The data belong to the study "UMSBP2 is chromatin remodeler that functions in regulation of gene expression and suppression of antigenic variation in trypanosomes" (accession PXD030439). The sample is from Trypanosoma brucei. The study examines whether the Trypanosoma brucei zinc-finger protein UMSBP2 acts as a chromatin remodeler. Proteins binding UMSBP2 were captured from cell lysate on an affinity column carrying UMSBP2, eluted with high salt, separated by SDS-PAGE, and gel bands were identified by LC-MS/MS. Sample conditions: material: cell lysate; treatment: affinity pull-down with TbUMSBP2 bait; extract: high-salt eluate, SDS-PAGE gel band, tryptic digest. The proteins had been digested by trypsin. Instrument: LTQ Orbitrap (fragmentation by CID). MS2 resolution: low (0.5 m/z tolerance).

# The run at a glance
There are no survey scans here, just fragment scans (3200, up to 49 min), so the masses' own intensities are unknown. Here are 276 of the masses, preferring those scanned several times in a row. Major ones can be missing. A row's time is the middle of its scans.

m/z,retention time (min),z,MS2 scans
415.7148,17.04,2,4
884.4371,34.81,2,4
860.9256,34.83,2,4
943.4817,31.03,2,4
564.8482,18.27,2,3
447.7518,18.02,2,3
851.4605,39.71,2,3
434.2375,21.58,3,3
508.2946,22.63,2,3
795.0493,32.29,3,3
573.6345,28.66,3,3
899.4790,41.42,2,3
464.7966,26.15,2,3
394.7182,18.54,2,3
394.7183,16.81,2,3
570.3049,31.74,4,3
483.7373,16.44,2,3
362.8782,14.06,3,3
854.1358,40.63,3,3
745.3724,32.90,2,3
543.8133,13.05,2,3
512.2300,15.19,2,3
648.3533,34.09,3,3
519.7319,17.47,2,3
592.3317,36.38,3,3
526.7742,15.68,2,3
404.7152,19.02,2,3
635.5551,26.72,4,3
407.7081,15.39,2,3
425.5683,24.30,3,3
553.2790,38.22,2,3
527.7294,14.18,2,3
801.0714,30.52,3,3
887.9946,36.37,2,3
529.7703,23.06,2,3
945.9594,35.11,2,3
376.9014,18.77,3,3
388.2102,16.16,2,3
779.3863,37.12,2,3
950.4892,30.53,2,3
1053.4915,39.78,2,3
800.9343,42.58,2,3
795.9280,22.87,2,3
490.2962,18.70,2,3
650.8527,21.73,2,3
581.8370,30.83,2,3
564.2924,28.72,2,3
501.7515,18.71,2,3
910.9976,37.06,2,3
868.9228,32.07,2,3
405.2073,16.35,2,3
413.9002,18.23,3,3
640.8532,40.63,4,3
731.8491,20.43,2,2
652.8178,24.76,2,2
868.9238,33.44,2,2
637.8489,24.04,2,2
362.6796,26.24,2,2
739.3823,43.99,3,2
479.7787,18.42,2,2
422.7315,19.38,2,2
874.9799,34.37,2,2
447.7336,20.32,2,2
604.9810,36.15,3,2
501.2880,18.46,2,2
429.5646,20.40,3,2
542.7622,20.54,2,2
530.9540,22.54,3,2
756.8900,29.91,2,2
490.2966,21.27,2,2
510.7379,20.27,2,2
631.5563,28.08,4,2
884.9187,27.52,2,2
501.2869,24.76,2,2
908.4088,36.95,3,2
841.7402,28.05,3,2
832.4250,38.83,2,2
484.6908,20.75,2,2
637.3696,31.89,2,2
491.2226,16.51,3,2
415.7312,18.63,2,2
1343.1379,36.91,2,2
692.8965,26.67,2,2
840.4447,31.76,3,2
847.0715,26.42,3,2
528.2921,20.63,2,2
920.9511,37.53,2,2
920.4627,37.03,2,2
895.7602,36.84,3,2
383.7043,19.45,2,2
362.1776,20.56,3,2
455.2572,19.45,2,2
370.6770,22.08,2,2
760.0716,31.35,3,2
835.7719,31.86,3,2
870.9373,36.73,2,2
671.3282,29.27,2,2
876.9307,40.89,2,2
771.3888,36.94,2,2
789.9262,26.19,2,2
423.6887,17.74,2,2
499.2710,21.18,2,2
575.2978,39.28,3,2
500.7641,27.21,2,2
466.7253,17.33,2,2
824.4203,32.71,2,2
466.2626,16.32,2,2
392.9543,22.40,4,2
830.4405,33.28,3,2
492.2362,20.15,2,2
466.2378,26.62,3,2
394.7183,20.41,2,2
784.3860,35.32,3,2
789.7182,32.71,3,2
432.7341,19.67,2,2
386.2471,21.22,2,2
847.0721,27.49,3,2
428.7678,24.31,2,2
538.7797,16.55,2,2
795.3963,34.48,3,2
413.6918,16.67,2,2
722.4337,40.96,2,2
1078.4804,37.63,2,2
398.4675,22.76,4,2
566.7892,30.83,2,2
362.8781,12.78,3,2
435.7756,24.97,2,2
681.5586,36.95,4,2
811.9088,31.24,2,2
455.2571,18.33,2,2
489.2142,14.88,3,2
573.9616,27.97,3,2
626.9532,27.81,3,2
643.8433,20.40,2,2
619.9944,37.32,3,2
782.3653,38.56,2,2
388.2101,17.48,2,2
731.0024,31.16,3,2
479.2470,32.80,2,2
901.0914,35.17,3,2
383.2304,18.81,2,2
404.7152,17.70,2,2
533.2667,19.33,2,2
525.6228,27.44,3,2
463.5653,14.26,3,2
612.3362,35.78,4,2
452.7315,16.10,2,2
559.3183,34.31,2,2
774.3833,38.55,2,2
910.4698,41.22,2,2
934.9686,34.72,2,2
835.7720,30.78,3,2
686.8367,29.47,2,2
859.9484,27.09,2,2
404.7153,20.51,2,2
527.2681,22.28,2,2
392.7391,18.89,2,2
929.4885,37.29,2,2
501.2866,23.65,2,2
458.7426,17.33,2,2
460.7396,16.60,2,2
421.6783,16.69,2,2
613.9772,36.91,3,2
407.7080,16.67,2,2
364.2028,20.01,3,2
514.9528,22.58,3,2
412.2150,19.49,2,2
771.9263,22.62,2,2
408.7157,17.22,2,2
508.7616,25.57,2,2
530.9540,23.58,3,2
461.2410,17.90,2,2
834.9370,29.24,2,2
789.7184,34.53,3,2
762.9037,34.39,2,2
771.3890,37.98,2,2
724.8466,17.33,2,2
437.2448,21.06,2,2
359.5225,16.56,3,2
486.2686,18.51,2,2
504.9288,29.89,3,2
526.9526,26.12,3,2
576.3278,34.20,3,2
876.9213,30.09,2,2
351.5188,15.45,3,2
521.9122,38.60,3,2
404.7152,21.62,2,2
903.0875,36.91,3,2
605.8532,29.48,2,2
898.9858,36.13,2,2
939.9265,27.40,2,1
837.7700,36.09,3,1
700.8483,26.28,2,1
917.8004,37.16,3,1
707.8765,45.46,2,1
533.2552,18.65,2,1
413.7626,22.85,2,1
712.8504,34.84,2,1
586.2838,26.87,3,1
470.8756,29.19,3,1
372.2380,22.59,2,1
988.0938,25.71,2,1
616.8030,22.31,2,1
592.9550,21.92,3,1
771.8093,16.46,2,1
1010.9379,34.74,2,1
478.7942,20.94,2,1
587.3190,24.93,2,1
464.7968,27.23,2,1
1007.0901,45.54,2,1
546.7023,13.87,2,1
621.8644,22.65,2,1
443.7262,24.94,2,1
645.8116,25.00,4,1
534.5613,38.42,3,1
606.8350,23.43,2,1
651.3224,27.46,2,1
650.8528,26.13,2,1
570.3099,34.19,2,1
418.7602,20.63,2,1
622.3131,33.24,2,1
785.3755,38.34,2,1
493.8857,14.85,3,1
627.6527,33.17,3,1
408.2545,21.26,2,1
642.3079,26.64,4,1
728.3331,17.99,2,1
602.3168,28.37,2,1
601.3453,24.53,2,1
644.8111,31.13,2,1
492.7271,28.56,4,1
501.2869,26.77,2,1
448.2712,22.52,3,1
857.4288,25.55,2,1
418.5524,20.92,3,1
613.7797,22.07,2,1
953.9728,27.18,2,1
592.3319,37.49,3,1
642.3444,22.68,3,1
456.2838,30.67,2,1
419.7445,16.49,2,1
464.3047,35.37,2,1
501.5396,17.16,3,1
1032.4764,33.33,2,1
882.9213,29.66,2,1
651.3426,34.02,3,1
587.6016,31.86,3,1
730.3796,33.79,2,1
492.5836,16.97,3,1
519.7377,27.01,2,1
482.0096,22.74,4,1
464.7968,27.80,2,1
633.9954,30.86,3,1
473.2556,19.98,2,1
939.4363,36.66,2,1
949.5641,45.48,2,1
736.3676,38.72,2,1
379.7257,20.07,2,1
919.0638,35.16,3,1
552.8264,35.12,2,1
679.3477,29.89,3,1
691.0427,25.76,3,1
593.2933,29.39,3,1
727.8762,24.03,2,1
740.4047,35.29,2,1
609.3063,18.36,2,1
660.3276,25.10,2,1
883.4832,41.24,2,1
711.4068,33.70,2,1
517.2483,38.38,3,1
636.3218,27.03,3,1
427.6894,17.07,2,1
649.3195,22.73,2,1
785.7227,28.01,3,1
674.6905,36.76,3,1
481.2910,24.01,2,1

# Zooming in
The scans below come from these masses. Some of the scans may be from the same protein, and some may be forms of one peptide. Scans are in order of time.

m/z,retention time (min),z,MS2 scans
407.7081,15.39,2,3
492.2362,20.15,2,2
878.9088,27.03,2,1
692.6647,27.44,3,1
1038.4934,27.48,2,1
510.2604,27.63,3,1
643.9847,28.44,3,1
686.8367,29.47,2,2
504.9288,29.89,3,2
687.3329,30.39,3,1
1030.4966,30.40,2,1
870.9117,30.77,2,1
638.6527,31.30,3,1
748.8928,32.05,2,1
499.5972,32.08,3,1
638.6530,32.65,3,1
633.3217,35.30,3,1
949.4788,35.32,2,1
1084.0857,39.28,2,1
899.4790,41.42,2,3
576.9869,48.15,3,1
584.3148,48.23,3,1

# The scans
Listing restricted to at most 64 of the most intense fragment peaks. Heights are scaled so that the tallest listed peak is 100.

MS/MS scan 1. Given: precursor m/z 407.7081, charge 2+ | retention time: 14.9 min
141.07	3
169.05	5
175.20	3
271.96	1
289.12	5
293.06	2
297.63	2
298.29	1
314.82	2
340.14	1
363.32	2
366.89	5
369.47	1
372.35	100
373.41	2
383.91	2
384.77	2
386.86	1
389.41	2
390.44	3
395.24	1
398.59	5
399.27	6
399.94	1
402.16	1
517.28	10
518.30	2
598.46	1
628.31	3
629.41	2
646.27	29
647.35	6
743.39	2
Fragment annotation: y1 = 175.20, y2 = 289.12, y4 = 517.28, y5 = 646.27, y6²⁺ = 372.35, b2 = 169.05, y5-H2O = 628.31, y6-H2O²⁺ = 363.32, a2 = 141.07, p-H2O²⁺ = 398.59, y4 13C = 518.30, y5-H2O 13C = 629.41, y5 13C = 647.35
Ranking: {"APEDLNR": "99%"}

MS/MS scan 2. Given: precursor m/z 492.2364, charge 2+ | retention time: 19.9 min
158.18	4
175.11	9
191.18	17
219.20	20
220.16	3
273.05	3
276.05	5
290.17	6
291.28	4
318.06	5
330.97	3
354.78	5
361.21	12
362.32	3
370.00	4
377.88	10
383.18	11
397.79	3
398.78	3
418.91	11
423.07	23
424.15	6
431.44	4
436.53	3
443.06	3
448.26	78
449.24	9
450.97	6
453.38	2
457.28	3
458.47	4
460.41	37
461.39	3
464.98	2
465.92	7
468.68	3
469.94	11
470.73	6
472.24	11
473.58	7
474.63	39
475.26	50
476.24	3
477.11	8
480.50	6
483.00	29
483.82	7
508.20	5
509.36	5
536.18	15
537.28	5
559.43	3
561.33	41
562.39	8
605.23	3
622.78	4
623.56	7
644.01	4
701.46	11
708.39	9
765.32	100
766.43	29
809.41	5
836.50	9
Fragment annotation: y1 = 175.11, y2 = 290.17, y3 = 361.21, y4 = 448.26, y5 = 561.33, y6 = 708.39, y7 = 765.32, y7²⁺ = 383.18, y8 = 836.50, y8²⁺ = 418.91, b2 = 219.20, b4 = 423.07, b5 = 536.18, b8 = 809.41, y1-NH3 = 158.18, b6-H2O = 605.23, a2 = 191.18, y3 13C = 362.32, b4 13C = 424.15, y4 13C = 449.24, b5 13C = 537.28, y5 13C = 562.39, y7 13C = 766.43
Ranking: {"FAGM(+15.99)ISADR": "99%"}

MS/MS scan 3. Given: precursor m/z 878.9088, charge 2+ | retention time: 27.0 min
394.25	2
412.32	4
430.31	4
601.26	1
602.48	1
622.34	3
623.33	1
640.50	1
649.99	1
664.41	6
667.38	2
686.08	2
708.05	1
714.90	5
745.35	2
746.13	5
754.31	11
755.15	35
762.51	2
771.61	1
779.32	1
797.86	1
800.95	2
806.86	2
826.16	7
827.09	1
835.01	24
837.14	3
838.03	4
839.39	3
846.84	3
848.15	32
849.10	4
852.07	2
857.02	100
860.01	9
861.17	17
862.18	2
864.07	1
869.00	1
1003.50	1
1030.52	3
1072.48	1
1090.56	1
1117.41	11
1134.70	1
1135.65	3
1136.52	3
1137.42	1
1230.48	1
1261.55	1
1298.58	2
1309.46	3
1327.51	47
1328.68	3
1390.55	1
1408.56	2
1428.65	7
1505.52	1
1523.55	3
Fragment annotation: y6 = 667.38, y7 = 754.31, y9 = 1030.52, y10 = 1117.41, y12 = 1327.51, y12²⁺ = 664.41, y13 = 1428.65, y13²⁺ = 714.90, y15²⁺ = 806.86, b5 = 430.31, b13 = 1261.55, b15 = 1523.55, y12-H2O = 1309.46, b5-H2O = 412.32, b7-H2O = 622.34, b7-H2O 13C = 623.33, y12 13C = 1328.68
Ranking: {"GSALTPISM(+15.99)ESGNFDSK": "99%"}

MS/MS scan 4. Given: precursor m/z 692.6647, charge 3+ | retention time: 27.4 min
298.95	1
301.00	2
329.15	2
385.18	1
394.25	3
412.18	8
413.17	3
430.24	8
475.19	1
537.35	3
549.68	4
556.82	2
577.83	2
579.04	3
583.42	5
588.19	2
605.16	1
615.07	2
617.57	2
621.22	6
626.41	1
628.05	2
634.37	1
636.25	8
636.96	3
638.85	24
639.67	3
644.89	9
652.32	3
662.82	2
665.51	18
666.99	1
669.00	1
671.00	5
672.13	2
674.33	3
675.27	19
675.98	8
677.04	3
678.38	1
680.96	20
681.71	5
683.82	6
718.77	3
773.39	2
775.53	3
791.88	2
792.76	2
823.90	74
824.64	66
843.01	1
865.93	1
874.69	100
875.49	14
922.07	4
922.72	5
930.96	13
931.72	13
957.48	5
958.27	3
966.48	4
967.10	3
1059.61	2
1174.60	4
Compared with scan 3, this peptide measures about 319.17 Da heavier. Shared peaks include scan 3's b5. Shifted by that mass, divided by the ion's charge: that scan's y12²⁺ to 823.90 (y14²⁺ here), y13²⁺ to 874.69 (y15²⁺ here), y15²⁺ to 966.48 (y17²⁺ here).
Fragment annotation: y11²⁺ = 675.27, y12²⁺ = 718.77, y13²⁺ = 775.53, y14²⁺ = 823.90, y15²⁺ = 874.69, y16²⁺ = 930.96, y17²⁺ = 966.48, y17³⁺ = 644.89, b4 = 329.15, b5 = 430.24, y17-H2O³⁺ = 638.85, b5-H2O = 412.18, b5-H2O 13C = 413.17
Ranking: {"GSALTPISM(+15.99)ESGNFDSKYR": "99%"}

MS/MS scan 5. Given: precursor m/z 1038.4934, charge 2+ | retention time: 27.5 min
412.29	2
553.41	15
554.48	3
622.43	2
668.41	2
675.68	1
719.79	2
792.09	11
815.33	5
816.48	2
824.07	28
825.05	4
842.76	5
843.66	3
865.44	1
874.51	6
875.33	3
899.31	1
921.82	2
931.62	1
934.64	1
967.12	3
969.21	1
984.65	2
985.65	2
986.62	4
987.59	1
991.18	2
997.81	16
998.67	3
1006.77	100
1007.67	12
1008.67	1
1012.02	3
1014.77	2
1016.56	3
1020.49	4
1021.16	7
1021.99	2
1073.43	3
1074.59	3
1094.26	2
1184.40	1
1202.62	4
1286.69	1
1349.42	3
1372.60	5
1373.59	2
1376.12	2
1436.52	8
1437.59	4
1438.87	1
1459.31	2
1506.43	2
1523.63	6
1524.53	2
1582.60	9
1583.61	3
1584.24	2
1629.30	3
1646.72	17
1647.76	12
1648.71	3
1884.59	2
Against scan 3, this peptide measures about 319.17 Da heavier. Recurring here: scan 3's b15. Moved by the same mass: that scan's y6 to 986.62 (y8 here), y7 to 1073.43 (y9 here), y9 to 1349.42 (y11 here), y10 to 1436.52 (y12 here), y12 to 1646.72 (y14 here).
Fragment annotation: y4 = 553.41, y5 = 668.41, y6 = 815.33, y8 = 986.62, y9 = 1073.43, y10 = 1202.62, y11 = 1349.42, y12 = 1436.52, y14 = 1646.72, y14²⁺ = 824.07, b15 = 1523.63, a16 = 1582.60, y4 13C = 554.48, y6 13C = 816.48, y8 13C = 987.59, y12 13C = 1437.59, b15 13C = 1524.53, y14 13C = 1647.76
Ranking: {"GSALTPISM(+15.99)ESGNFDSKYR": "99%"}

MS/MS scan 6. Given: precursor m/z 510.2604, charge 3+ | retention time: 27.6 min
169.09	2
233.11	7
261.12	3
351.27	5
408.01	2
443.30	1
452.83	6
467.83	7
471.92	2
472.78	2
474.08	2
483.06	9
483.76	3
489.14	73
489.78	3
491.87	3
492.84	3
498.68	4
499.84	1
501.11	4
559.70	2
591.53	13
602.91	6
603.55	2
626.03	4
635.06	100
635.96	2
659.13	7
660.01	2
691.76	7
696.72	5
Fragment annotation: y6²⁺ = 351.27, y8²⁺ = 489.14, y10²⁺ = 591.53, y11²⁺ = 635.06, b2 = 261.12, a2 = 233.11
Ranking: {"M(+15.99)ISGM(+15.99)YLGEIARR": "99%"}

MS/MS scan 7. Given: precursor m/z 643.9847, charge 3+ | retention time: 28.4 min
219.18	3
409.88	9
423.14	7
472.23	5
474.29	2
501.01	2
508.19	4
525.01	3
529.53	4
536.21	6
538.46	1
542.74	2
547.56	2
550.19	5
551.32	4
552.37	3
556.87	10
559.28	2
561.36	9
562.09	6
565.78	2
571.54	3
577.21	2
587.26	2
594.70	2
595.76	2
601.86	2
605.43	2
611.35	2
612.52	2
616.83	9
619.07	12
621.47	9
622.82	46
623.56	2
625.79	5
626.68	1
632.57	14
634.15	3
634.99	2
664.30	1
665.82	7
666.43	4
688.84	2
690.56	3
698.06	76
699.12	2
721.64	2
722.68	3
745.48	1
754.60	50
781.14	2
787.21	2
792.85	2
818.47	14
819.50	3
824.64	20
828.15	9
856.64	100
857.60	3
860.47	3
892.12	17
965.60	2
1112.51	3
Relative to scan 2, the neutral mass is about 946.47 Da heavier. The peaks in common include scan 2's b2 and b5. Moved by the same mass, divided by the ion's charge: scan 2's y7²⁺ to 856.64 (y15²⁺ here), y8²⁺ to 892.12 (y16²⁺ here).
Fragment annotation: y7 = 818.47, y7²⁺ = 409.88, y9²⁺ = 561.36, y10²⁺ = 619.07, y12²⁺ = 698.06, y15²⁺ = 856.64, y16²⁺ = 892.12, b2 = 219.18, b5 = 536.21, b10 = 1112.51, b10²⁺ = 556.87, y12-H2O²⁺ = 688.84, a5 = 508.19, y13²⁺ or b14²⁺ = 754.60, y14²⁺ or b15²⁺ = 828.15, y7 13C = 819.50
Ranking: {"FAGM(+15.99)ISADRM(+15.99)PGLQFTR": "99%"}

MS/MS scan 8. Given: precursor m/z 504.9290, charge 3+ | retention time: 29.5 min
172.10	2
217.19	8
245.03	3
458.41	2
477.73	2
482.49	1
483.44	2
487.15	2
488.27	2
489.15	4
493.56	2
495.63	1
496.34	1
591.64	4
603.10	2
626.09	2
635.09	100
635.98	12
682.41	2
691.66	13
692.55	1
Against scan 6, this peptide measures about 15.99 Da lighter. Recurring here: that scan's y8²⁺ and y11²⁺. Moved by the same mass: that scan's b2 to 245.03.
Fragment annotation: y8²⁺ = 489.15, y11²⁺ = 635.09, y12²⁺ = 691.66, b2 = 245.03, y12-H2O²⁺ = 682.41, a2 = 217.19
Ranking: {"MISGM(+15.99)YLGEIARR": "90%"}

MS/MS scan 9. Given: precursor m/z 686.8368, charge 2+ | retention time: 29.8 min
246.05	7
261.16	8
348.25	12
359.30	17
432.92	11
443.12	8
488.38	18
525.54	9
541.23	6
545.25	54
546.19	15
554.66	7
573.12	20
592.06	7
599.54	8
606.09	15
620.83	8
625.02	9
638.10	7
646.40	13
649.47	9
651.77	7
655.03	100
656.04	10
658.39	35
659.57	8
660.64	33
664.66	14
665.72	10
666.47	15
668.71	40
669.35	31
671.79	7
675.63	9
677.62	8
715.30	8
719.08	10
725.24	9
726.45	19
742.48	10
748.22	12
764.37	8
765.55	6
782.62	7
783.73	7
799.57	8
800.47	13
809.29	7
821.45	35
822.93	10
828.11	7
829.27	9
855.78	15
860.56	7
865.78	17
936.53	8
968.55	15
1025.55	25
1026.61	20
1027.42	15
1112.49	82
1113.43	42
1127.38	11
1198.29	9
Fragment annotation: y2 = 246.05, y3 = 359.30, y4 = 488.38, y5 = 545.25, y6 = 658.39, y7 = 821.45, y8 = 968.55, y9 = 1025.55, y10 = 1112.49, b2 = 261.16, b3 = 348.25, b6 = 715.30, y5 13C = 546.19, y6 13C = 659.57, y9 13C = 1026.61, y10 13C = 1113.43
Ranking: {"M(+15.99)ISGM(+15.99)YLGEIAR": "99%"}

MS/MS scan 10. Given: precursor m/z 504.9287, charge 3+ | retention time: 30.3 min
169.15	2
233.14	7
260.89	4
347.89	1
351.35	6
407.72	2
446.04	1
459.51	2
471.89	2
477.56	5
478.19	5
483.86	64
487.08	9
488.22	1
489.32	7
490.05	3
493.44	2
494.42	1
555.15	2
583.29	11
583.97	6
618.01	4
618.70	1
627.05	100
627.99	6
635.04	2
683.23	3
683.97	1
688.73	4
Relative to scan 6, the neutral mass is about 16.00 Da lighter. Shared peaks include scan 6's y6²⁺ and y8²⁺. Shifted by that mass, divided by the ion's charge: scan 6's y10²⁺ to 583.29, y11²⁺ to 627.05.
Fragment annotation: y6²⁺ = 351.35, y7²⁺ = 407.72, y8²⁺ = 489.32, y9²⁺ = 555.15, y10²⁺ = 583.29, y11²⁺ = 627.05, a2 = 233.14
Ranking: {"M(+15.99)ISGMYLGEIARR": "99%"}

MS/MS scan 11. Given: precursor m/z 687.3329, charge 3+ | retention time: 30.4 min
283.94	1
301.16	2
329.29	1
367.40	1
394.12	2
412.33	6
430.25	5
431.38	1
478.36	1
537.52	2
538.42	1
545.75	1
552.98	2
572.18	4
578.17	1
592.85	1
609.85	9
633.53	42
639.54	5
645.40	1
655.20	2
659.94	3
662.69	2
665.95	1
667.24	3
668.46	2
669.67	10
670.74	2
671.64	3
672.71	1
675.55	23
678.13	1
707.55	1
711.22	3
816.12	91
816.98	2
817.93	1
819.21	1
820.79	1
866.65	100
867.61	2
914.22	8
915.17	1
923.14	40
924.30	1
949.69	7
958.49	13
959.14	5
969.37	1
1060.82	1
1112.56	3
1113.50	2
Against scan 4, this peptide measures about 16.00 Da lighter. The peaks in common include that scan's b5. Moved by the same mass, divided by the ion's charge: scan 4's y11²⁺ to 667.24, y14²⁺ to 816.12, y15²⁺ to 866.65, y16²⁺ to 923.14, y17²⁺ to 958.49.
Fragment annotation: y11²⁺ = 667.24, y14²⁺ = 816.12, y15²⁺ = 866.65, y16²⁺ = 923.14, y17²⁺ = 958.49, y17³⁺ = 639.54, b5 = 430.25, y16-H2O³⁺ = 609.85, y17-H2O²⁺ = 949.69, y17-H2O³⁺ = 633.53, b5-H2O = 412.33, b5 13C = 431.38
Ranking: {"GSALTPISMESGNFDSKYR": "99%"}

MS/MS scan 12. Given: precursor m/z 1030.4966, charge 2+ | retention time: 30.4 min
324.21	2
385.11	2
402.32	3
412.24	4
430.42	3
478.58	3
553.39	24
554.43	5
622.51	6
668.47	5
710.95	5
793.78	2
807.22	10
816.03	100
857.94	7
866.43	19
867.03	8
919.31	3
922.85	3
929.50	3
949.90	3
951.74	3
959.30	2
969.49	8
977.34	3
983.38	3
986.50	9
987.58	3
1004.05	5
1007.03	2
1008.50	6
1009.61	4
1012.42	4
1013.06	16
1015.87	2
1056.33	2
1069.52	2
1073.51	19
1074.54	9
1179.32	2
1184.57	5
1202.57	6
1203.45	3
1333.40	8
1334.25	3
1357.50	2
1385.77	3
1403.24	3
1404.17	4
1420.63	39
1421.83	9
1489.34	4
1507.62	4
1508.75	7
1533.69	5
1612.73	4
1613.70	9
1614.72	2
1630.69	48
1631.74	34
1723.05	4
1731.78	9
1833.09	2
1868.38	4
Relative to scan 5, the neutral mass is about 15.99 Da lighter. The peaks in common include that scan's y4, y5, y8, y9 and y10. Shifted by that mass, divided by the ion's charge: scan 5's b15 to 1507.62, y11 to 1333.40, y12 to 1420.63, y14 to 1630.69, y14²⁺ to 816.03.
Fragment annotation: y4 = 553.39, y5 = 668.47, y7 = 929.50, y8 = 986.50, y9 = 1073.51, y10 = 1202.57, y11 = 1333.40, y12 = 1420.63, y12²⁺ = 710.95, y13 = 1533.69, y14 = 1630.69, y14²⁺ = 816.03, y15 = 1731.78, y15²⁺ = 866.43, b11 = 1074.54, b15 = 1507.62, y10-H2O = 1184.57, y14-H2O = 1612.73, y14-NH3 = 1613.70, b5-H2O = 412.24, b7-H2O = 622.51, a5 = 402.32, y4 13C = 554.43, y10 13C = 1203.45, y11 13C = 1334.25, y12 13C = 1421.83, y14-NH3 13C = 1614.72, y14 13C = 1631.74
Ranking: {"GSALTPISMESGNFDSKYR": "99%"}

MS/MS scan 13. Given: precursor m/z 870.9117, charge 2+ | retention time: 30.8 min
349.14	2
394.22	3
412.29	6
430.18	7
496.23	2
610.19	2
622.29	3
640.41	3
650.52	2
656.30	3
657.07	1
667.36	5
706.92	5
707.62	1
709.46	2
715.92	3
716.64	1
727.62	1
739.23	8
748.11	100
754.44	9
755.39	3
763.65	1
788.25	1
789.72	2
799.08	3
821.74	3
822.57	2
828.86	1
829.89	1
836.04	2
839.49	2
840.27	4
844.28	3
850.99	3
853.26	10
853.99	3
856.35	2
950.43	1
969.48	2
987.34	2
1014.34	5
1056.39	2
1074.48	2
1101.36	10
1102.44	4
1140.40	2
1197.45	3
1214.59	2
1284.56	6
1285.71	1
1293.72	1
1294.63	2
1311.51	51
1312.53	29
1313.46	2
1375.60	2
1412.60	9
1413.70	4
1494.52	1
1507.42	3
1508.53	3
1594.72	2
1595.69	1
Against scan 3, this peptide measures about 15.99 Da lighter. Recurring here: scan 3's b5 and y6. Shifted by that mass, divided by the ion's charge: scan 3's y9 to 1014.34, y10 to 1101.36, y12 to 1311.51, y12²⁺ to 656.30, y13 to 1412.60.
Fragment annotation: y3 = 349.14, y4 = 496.23, y5 = 610.19, y6 = 667.36, y9 = 1014.34, y10 = 1101.36, y12 = 1311.51, y12²⁺ = 656.30, y13 = 1412.60, y13²⁺ = 706.92, b5 = 430.18, b7 = 640.41, b10 = 987.34, b11 = 1074.48, y11-NH3 = 1197.45, y12-NH3 = 1294.63, b5-H2O = 412.29, b7-H2O = 622.29, b8-H2O = 709.46, b9-H2O = 840.27, b10-H2O = 969.48, y14-H2O²⁺ or y7 = 754.44, y10 13C = 1102.44, y12 13C = 1312.53, y13 13C = 1413.70
Ranking: {"GSALTPISMESGNFDSK": "99%"}

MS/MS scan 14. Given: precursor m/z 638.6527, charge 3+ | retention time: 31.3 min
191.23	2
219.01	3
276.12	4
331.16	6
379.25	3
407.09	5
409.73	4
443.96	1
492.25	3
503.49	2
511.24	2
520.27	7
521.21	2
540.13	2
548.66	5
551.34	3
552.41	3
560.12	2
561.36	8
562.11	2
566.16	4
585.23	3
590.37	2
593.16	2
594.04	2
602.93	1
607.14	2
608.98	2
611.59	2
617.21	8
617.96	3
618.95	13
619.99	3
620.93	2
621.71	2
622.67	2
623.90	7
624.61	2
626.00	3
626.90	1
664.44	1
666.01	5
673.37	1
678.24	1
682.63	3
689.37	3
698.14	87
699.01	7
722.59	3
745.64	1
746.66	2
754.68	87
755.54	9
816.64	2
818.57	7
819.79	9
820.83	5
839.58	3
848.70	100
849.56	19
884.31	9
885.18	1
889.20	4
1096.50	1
Compared with scan 7, the neutral mass is about 16.00 Da lighter. The peaks in common include scan 7's b2, y7, y7²⁺, y9²⁺, y10²⁺ and y12²⁺. Moved by the same mass, divided by the ion's charge: scan 7's b5 to 520.27, b10 to 1096.50, b10²⁺ to 548.66, y15²⁺ to 848.70, y16²⁺ to 884.31.
Fragment annotation: y4 = 551.34, y7 = 818.57, y7²⁺ = 409.73, y9²⁺ = 561.36, y10²⁺ = 618.95, y12²⁺ = 698.14, y13²⁺ = 754.68, y15²⁺ = 848.70, y16²⁺ = 884.31, b2 = 219.01, b4 = 407.09, b5 = 520.27, b10 = 1096.50, b10²⁺ = 548.66, b12²⁺ = 626.00, a5 = 492.25, b12-NH3²⁺ or b12-H2O²⁺ = 617.21, y14²⁺ or b15²⁺ = 819.79, b5 13C = 521.21
Ranking: {"FAGMISADRM(+15.99)PGLQFTR": "99%"}

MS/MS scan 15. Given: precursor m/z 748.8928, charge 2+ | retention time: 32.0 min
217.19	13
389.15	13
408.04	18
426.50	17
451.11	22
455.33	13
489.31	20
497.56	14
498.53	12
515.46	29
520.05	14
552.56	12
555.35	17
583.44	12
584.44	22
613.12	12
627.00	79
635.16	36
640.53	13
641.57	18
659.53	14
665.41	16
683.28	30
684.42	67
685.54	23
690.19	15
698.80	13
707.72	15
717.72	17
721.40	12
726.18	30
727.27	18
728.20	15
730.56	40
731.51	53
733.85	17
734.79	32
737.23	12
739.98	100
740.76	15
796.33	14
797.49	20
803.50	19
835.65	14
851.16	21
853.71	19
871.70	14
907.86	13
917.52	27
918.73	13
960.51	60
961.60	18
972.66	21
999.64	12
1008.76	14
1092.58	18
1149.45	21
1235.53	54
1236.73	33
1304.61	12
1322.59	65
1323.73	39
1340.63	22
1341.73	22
Against scan 10, this peptide measures about 15.99 Da lighter. The peaks in common include that scan's y7²⁺, y8²⁺, y10²⁺ and y11²⁺.
Fragment annotation: y4 = 515.46, y7²⁺ = 408.04, y8²⁺ = 489.31, y10²⁺ = 583.44, y11²⁺ = 627.00, b4 = 389.15, b5 = 520.05, b6 = 683.28, b7 = 796.33, b12 = 1322.59, y7-NH3 = 797.49, b6-H2O = 665.41, b12-H2O = 1304.61, a2 = 217.19, p-H2O²⁺ = 739.98, b12 13C = 1323.73
Ranking: {"MISGMYLGEIARR": "99%"}

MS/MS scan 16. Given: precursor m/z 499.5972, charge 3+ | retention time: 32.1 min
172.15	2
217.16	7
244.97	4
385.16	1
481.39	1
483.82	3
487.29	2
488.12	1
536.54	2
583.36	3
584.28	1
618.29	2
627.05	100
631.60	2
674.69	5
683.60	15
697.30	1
Against scan 8, the neutral mass is about 16.00 Da lighter. Shared peaks include that scan's b2. Moved by the same mass, divided by the ion's charge: that scan's y11²⁺ to 627.05, y12²⁺ to 683.60.
Fragment annotation: y10²⁺ = 583.36, y11²⁺ = 627.05, y12²⁺ = 683.60, b2 = 244.97, a2 = 217.16
Ranking: {"MISGMYLGEIARR": "90%"}

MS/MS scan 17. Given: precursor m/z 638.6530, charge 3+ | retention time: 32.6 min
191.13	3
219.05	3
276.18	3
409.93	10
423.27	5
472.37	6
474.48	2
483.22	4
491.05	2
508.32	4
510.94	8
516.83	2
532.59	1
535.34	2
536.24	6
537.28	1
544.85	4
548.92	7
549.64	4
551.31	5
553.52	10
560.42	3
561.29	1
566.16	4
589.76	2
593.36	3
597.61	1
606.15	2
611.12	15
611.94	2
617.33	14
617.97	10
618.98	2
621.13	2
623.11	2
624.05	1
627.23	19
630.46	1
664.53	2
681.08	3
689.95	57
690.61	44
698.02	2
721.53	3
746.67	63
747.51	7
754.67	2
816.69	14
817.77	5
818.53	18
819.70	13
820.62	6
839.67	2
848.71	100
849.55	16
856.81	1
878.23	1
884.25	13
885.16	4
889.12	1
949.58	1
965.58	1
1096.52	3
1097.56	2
Same precursor as scan 14. A modification may sit on another residue here, which would move the fragments between the two sites. Shared peaks include scan 14's b2, b10, b10²⁺, y4, y7, y7²⁺, y15²⁺ and y16²⁺.
Fragment annotation: y4 = 551.31, y6 = 721.53, y7 = 818.53, y7²⁺ = 409.93, y9²⁺ = 553.52, y10²⁺ = 611.12, y12²⁺ = 689.95, y15²⁺ = 848.71, y16²⁺ = 884.25, b2 = 219.05, b5 = 536.24, b9²⁺ = 483.22, b10 = 1096.52, b10²⁺ = 548.92, a2 = 191.13, a5 = 508.32, y13²⁺ or b14²⁺ = 746.67, b5 13C = 537.28, b10 13C = 1097.56
Ranking: {"FAGM(+15.99)ISADRMPGLQFTR": "99%"}

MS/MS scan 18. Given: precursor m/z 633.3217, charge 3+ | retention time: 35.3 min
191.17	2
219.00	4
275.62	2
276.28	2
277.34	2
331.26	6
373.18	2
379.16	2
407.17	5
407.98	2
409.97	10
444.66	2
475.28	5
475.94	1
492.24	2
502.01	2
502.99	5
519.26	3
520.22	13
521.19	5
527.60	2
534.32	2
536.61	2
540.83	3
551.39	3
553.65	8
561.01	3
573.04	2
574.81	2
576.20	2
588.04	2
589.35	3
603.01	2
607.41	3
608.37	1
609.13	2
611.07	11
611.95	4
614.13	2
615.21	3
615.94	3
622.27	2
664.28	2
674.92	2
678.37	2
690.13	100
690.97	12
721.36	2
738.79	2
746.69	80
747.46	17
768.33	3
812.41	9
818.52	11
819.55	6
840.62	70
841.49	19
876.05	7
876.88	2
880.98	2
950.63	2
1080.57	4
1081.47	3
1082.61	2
Relative to scan 14, this peptide measures about 15.99 Da lighter. Shared peaks include scan 14's b2, b4, b5, y4, y7 and y7²⁺. Shifted by that mass, divided by the ion's charge: that scan's b10 to 1080.57, b10²⁺ to 540.83, y9²⁺ to 553.65, y10²⁺ to 611.07, y12²⁺ to 690.13.
Fragment annotation: y4 = 551.39, y5 = 664.28, y7 = 818.52, y7²⁺ = 409.97, y9²⁺ = 553.65, y10²⁺ = 611.07, y12²⁺ = 690.13, y13²⁺ = 746.69, y15²⁺ = 840.62, y16²⁺ = 876.05, b2 = 219.00, b4 = 407.17, b5 = 520.22, b6 = 607.41, b10 = 1080.57, b10²⁺ = 540.83, a4 = 379.16, b5 13C = 521.19, b6 13C = 608.37, y7 13C = 819.55, b10 13C = 1081.47
Ranking: {"FAGMISADRMPGLQFTR": "99%"}

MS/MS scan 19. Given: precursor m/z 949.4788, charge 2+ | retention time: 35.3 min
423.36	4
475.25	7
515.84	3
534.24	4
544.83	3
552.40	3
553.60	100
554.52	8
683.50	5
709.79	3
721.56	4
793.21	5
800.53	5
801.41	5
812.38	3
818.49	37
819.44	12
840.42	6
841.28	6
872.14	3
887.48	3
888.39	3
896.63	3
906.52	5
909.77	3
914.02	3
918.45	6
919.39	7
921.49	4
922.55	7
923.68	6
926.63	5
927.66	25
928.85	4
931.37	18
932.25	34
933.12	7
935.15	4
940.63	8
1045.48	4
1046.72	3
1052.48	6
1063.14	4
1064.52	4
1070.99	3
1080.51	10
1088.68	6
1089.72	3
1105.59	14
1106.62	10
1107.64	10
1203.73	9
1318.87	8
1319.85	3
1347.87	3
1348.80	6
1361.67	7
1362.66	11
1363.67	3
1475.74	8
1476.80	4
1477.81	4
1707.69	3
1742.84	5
Same neutral mass as scan 18, in a different charge state and at about the same time. The peaks in common include scan 18's b10, y7, y9²⁺ and y15²⁺.
Fragment annotation: y3 = 423.36, y6 = 721.56, y7 = 818.49, y9 = 1105.59, y9²⁺ = 553.60, y15²⁺ = 840.42, b8 = 793.21, b10 = 1080.51, b13 = 1347.87, b14 = 1475.74, y4-NH3 = 534.24, y7-H2O = 800.53, y9-NH3 = 1088.68, y10-NH3 = 1203.73, y12-NH3 = 1361.67, b9-H2O = 931.37, a9 = 921.49, a10 = 1052.48, p-H2O²⁺ = 940.63, y7 13C = 819.44, y9-NH3 13C = 1089.72, y9 13C = 1106.62, b14 13C = 1476.80
Ranking: {"FAGMISADRMPGLQFTR": "99%"}

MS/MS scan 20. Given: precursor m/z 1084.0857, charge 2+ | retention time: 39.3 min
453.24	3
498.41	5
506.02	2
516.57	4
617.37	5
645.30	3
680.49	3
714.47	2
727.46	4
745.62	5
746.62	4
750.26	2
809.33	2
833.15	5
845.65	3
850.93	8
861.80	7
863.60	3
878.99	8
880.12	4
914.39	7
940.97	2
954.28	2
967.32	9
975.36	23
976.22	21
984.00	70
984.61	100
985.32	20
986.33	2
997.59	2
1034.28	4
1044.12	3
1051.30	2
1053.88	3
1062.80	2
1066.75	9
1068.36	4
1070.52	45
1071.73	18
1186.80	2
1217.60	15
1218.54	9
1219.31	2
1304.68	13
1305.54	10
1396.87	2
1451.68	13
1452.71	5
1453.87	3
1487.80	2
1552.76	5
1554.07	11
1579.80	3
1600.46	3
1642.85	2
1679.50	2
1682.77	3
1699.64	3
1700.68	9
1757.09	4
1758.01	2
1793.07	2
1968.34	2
Fragment annotation: y5 = 617.37, y9 = 1070.52, y10 = 1217.60, y11 = 1304.68, y12 = 1451.68, y13 = 1552.76, y15²⁺ = 878.99, y17²⁺ = 984.00, y6-H2O = 727.46, y14-NH3 = 1682.77, y10 13C = 1218.54, y11 13C = 1305.54, y12 13C = 1452.71
Ranking: {"TVPLGFTFSFPVEQTKVNR": "99%"}

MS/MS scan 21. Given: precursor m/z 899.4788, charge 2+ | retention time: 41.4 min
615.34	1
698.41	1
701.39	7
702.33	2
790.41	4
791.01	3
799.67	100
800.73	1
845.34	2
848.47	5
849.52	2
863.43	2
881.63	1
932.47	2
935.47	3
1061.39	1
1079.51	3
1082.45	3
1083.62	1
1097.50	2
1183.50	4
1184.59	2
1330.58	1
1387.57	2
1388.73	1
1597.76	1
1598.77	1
Relative to scan 20, the neutral mass is about 369.21 Da lighter. Moved by the same mass: scan 20's y9 to 701.39 (y6 here), y10 to 848.47 (y7 here), y11 to 935.47 (y8 here), y12 to 1082.45 (y9 here), y13 to 1183.50 (y10 here).
Fragment annotation: y6 = 701.39, y7 = 848.47, y8 = 935.47, y9 = 1082.45, y10 = 1183.50, y14²⁺ = 799.67, b6 = 615.34, b8 = 863.43, b10 = 1097.50, y14-H2O²⁺ = 790.41, b9-H2O = 932.47, b10-H2O = 1079.51, y6 13C = 702.33, y7 13C = 849.52, y9 13C = 1083.62, y10 13C = 1184.59
Ranking: {"TVPLGFTFSFPVEQTK": "99%"}

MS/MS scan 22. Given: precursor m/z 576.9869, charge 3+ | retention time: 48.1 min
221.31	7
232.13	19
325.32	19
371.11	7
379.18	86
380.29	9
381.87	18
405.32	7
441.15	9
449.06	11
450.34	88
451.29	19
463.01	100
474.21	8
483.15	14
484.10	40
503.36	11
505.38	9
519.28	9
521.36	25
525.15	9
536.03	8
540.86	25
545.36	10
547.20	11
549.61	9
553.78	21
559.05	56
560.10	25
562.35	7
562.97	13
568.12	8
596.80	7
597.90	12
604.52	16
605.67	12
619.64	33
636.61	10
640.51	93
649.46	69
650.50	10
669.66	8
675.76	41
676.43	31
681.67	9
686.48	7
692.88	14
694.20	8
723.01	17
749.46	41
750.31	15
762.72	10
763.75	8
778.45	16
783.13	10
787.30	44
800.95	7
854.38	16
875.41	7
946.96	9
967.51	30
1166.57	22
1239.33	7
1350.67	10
Fragment annotation: y2 = 232.13, y3 = 379.18, y4 = 450.34, y5 = 521.36, y6 = 649.46, y7²⁺ = 381.87, y8 = 875.41, y9²⁺ = 474.21, y13²⁺ = 694.20, y14²⁺ = 723.01, y15²⁺ = 787.30, b9 = 854.38, b10 = 967.51, b10²⁺ = 484.10, b11²⁺ = 540.86, b13²⁺ = 640.51, b14 = 1350.67, b14²⁺ = 675.76, b15²⁺ = 749.46, y5-H2O = 503.36, y6²⁺ or b4-NH3 = 325.32, y3 13C = 380.29, y4 13C = 451.29, y6 13C = 650.50
Ranking: {"GVQGNDVIALLQAAFGR": "99%"}

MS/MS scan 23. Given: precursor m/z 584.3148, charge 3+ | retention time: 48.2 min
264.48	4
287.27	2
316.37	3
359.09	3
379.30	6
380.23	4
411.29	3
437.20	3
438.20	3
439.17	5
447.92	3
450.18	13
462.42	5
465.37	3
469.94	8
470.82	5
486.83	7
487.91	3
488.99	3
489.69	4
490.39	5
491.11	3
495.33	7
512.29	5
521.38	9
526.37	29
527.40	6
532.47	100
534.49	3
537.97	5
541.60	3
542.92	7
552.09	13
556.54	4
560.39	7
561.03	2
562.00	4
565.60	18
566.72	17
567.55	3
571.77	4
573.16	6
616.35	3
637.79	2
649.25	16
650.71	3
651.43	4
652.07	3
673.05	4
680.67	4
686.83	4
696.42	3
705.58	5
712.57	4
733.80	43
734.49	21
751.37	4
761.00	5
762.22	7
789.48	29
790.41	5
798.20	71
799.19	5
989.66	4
Relative to scan 22, this peptide measures about 21.98 Da heavier. Recurring here: that scan's y3, y4, y5 and y6. Moved by the same mass, divided by the ion's charge: scan 22's b11²⁺ to 552.09, y14²⁺ to 733.80, y15²⁺ to 798.20.
Fragment annotation: y3 = 379.30, y4 = 450.18, y5 = 521.38, y6 = 649.25, y7 = 762.22, y14²⁺ = 733.80, y15²⁺ = 798.20, b11²⁺ = 552.09
Ranking: {"GVQGNDVIALLQAAFGR + a sodium ion in place of a proton (+21.982 Da) (site open)": "90%"}

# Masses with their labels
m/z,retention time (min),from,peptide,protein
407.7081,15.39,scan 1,APEDLNR,Phosphotransferase (Q38C41)
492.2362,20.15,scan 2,FAGM(+15.99)ISADR,Phosphotransferase (Q38C41)
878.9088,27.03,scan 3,GSALTPISM(+15.99)ESGNFDSK,Phosphotransferase (Q38C41)
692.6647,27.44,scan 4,GSALTPISM(+15.99)ESGNFDSKYR,Phosphotransferase (Q38C41)
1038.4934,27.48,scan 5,GSALTPISM(+15.99)ESGNFDSKYR,Phosphotransferase (Q38C41)
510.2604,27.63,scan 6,M(+15.99)ISGM(+15.99)YLGEIARR,Phosphotransferase (Q38C41)
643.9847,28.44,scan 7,FAGM(+15.99)ISADRM(+15.99)PGLQFTR,Phosphotransferase (Q38C41)
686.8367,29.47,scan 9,M(+15.99)ISGM(+15.99)YLGEIAR,Phosphotransferase (Q38C41)
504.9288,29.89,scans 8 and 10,M(+15.99)ISGMYLGEIARR,Phosphotransferase (Q38C41)
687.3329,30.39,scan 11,GSALTPISMESGNFDSKYR,Phosphotransferase (Q38C41)
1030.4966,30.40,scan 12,GSALTPISMESGNFDSKYR,Phosphotransferase (Q38C41)
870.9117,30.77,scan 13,GSALTPISMESGNFDSK,Phosphotransferase (Q38C41)
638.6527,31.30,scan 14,FAGMISADRM(+15.99)PGLQFTR,Phosphotransferase (Q38C41)
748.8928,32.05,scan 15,MISGMYLGEIARR,Phosphotransferase (Q38C41)
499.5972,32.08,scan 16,MISGMYLGEIARR,Phosphotransferase (Q38C41)
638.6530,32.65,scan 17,FAGM(+15.99)ISADRMPGLQFTR,Phosphotransferase (Q38C41)
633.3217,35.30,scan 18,FAGMISADRMPGLQFTR,Phosphotransferase (Q38C41)
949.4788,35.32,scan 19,FAGMISADRMPGLQFTR,Phosphotransferase (Q38C41)
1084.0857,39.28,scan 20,TVPLGFTFSFPVEQTKVNR,Phosphotransferase (Q38C41)
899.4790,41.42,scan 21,TVPLGFTFSFPVEQTK,Phosphotransferase (Q38C41)
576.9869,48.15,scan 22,GVQGNDVIALLQAAFGR,Phosphotransferase (Q38C41)
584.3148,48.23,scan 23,GVQGNDVIALLQAAFGR + a sodium ion in place of a proton (+21.982 Da) (site open),Phosphotransferase (Q38C41)

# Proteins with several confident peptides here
- Scans 1, 2, 3, 4, 5, 6, 7, 8, 9, 10, 11, 12, 13, 14, 15, 16, 17, 18, 19, 20, 21, 22 and 23: 10 peptides of Phosphotransferase (Tb10.70.5800, Q38C41). These scans cover residues 146-171, 185-201, 260-278, 305-317 and 346-362 of its 471 residues.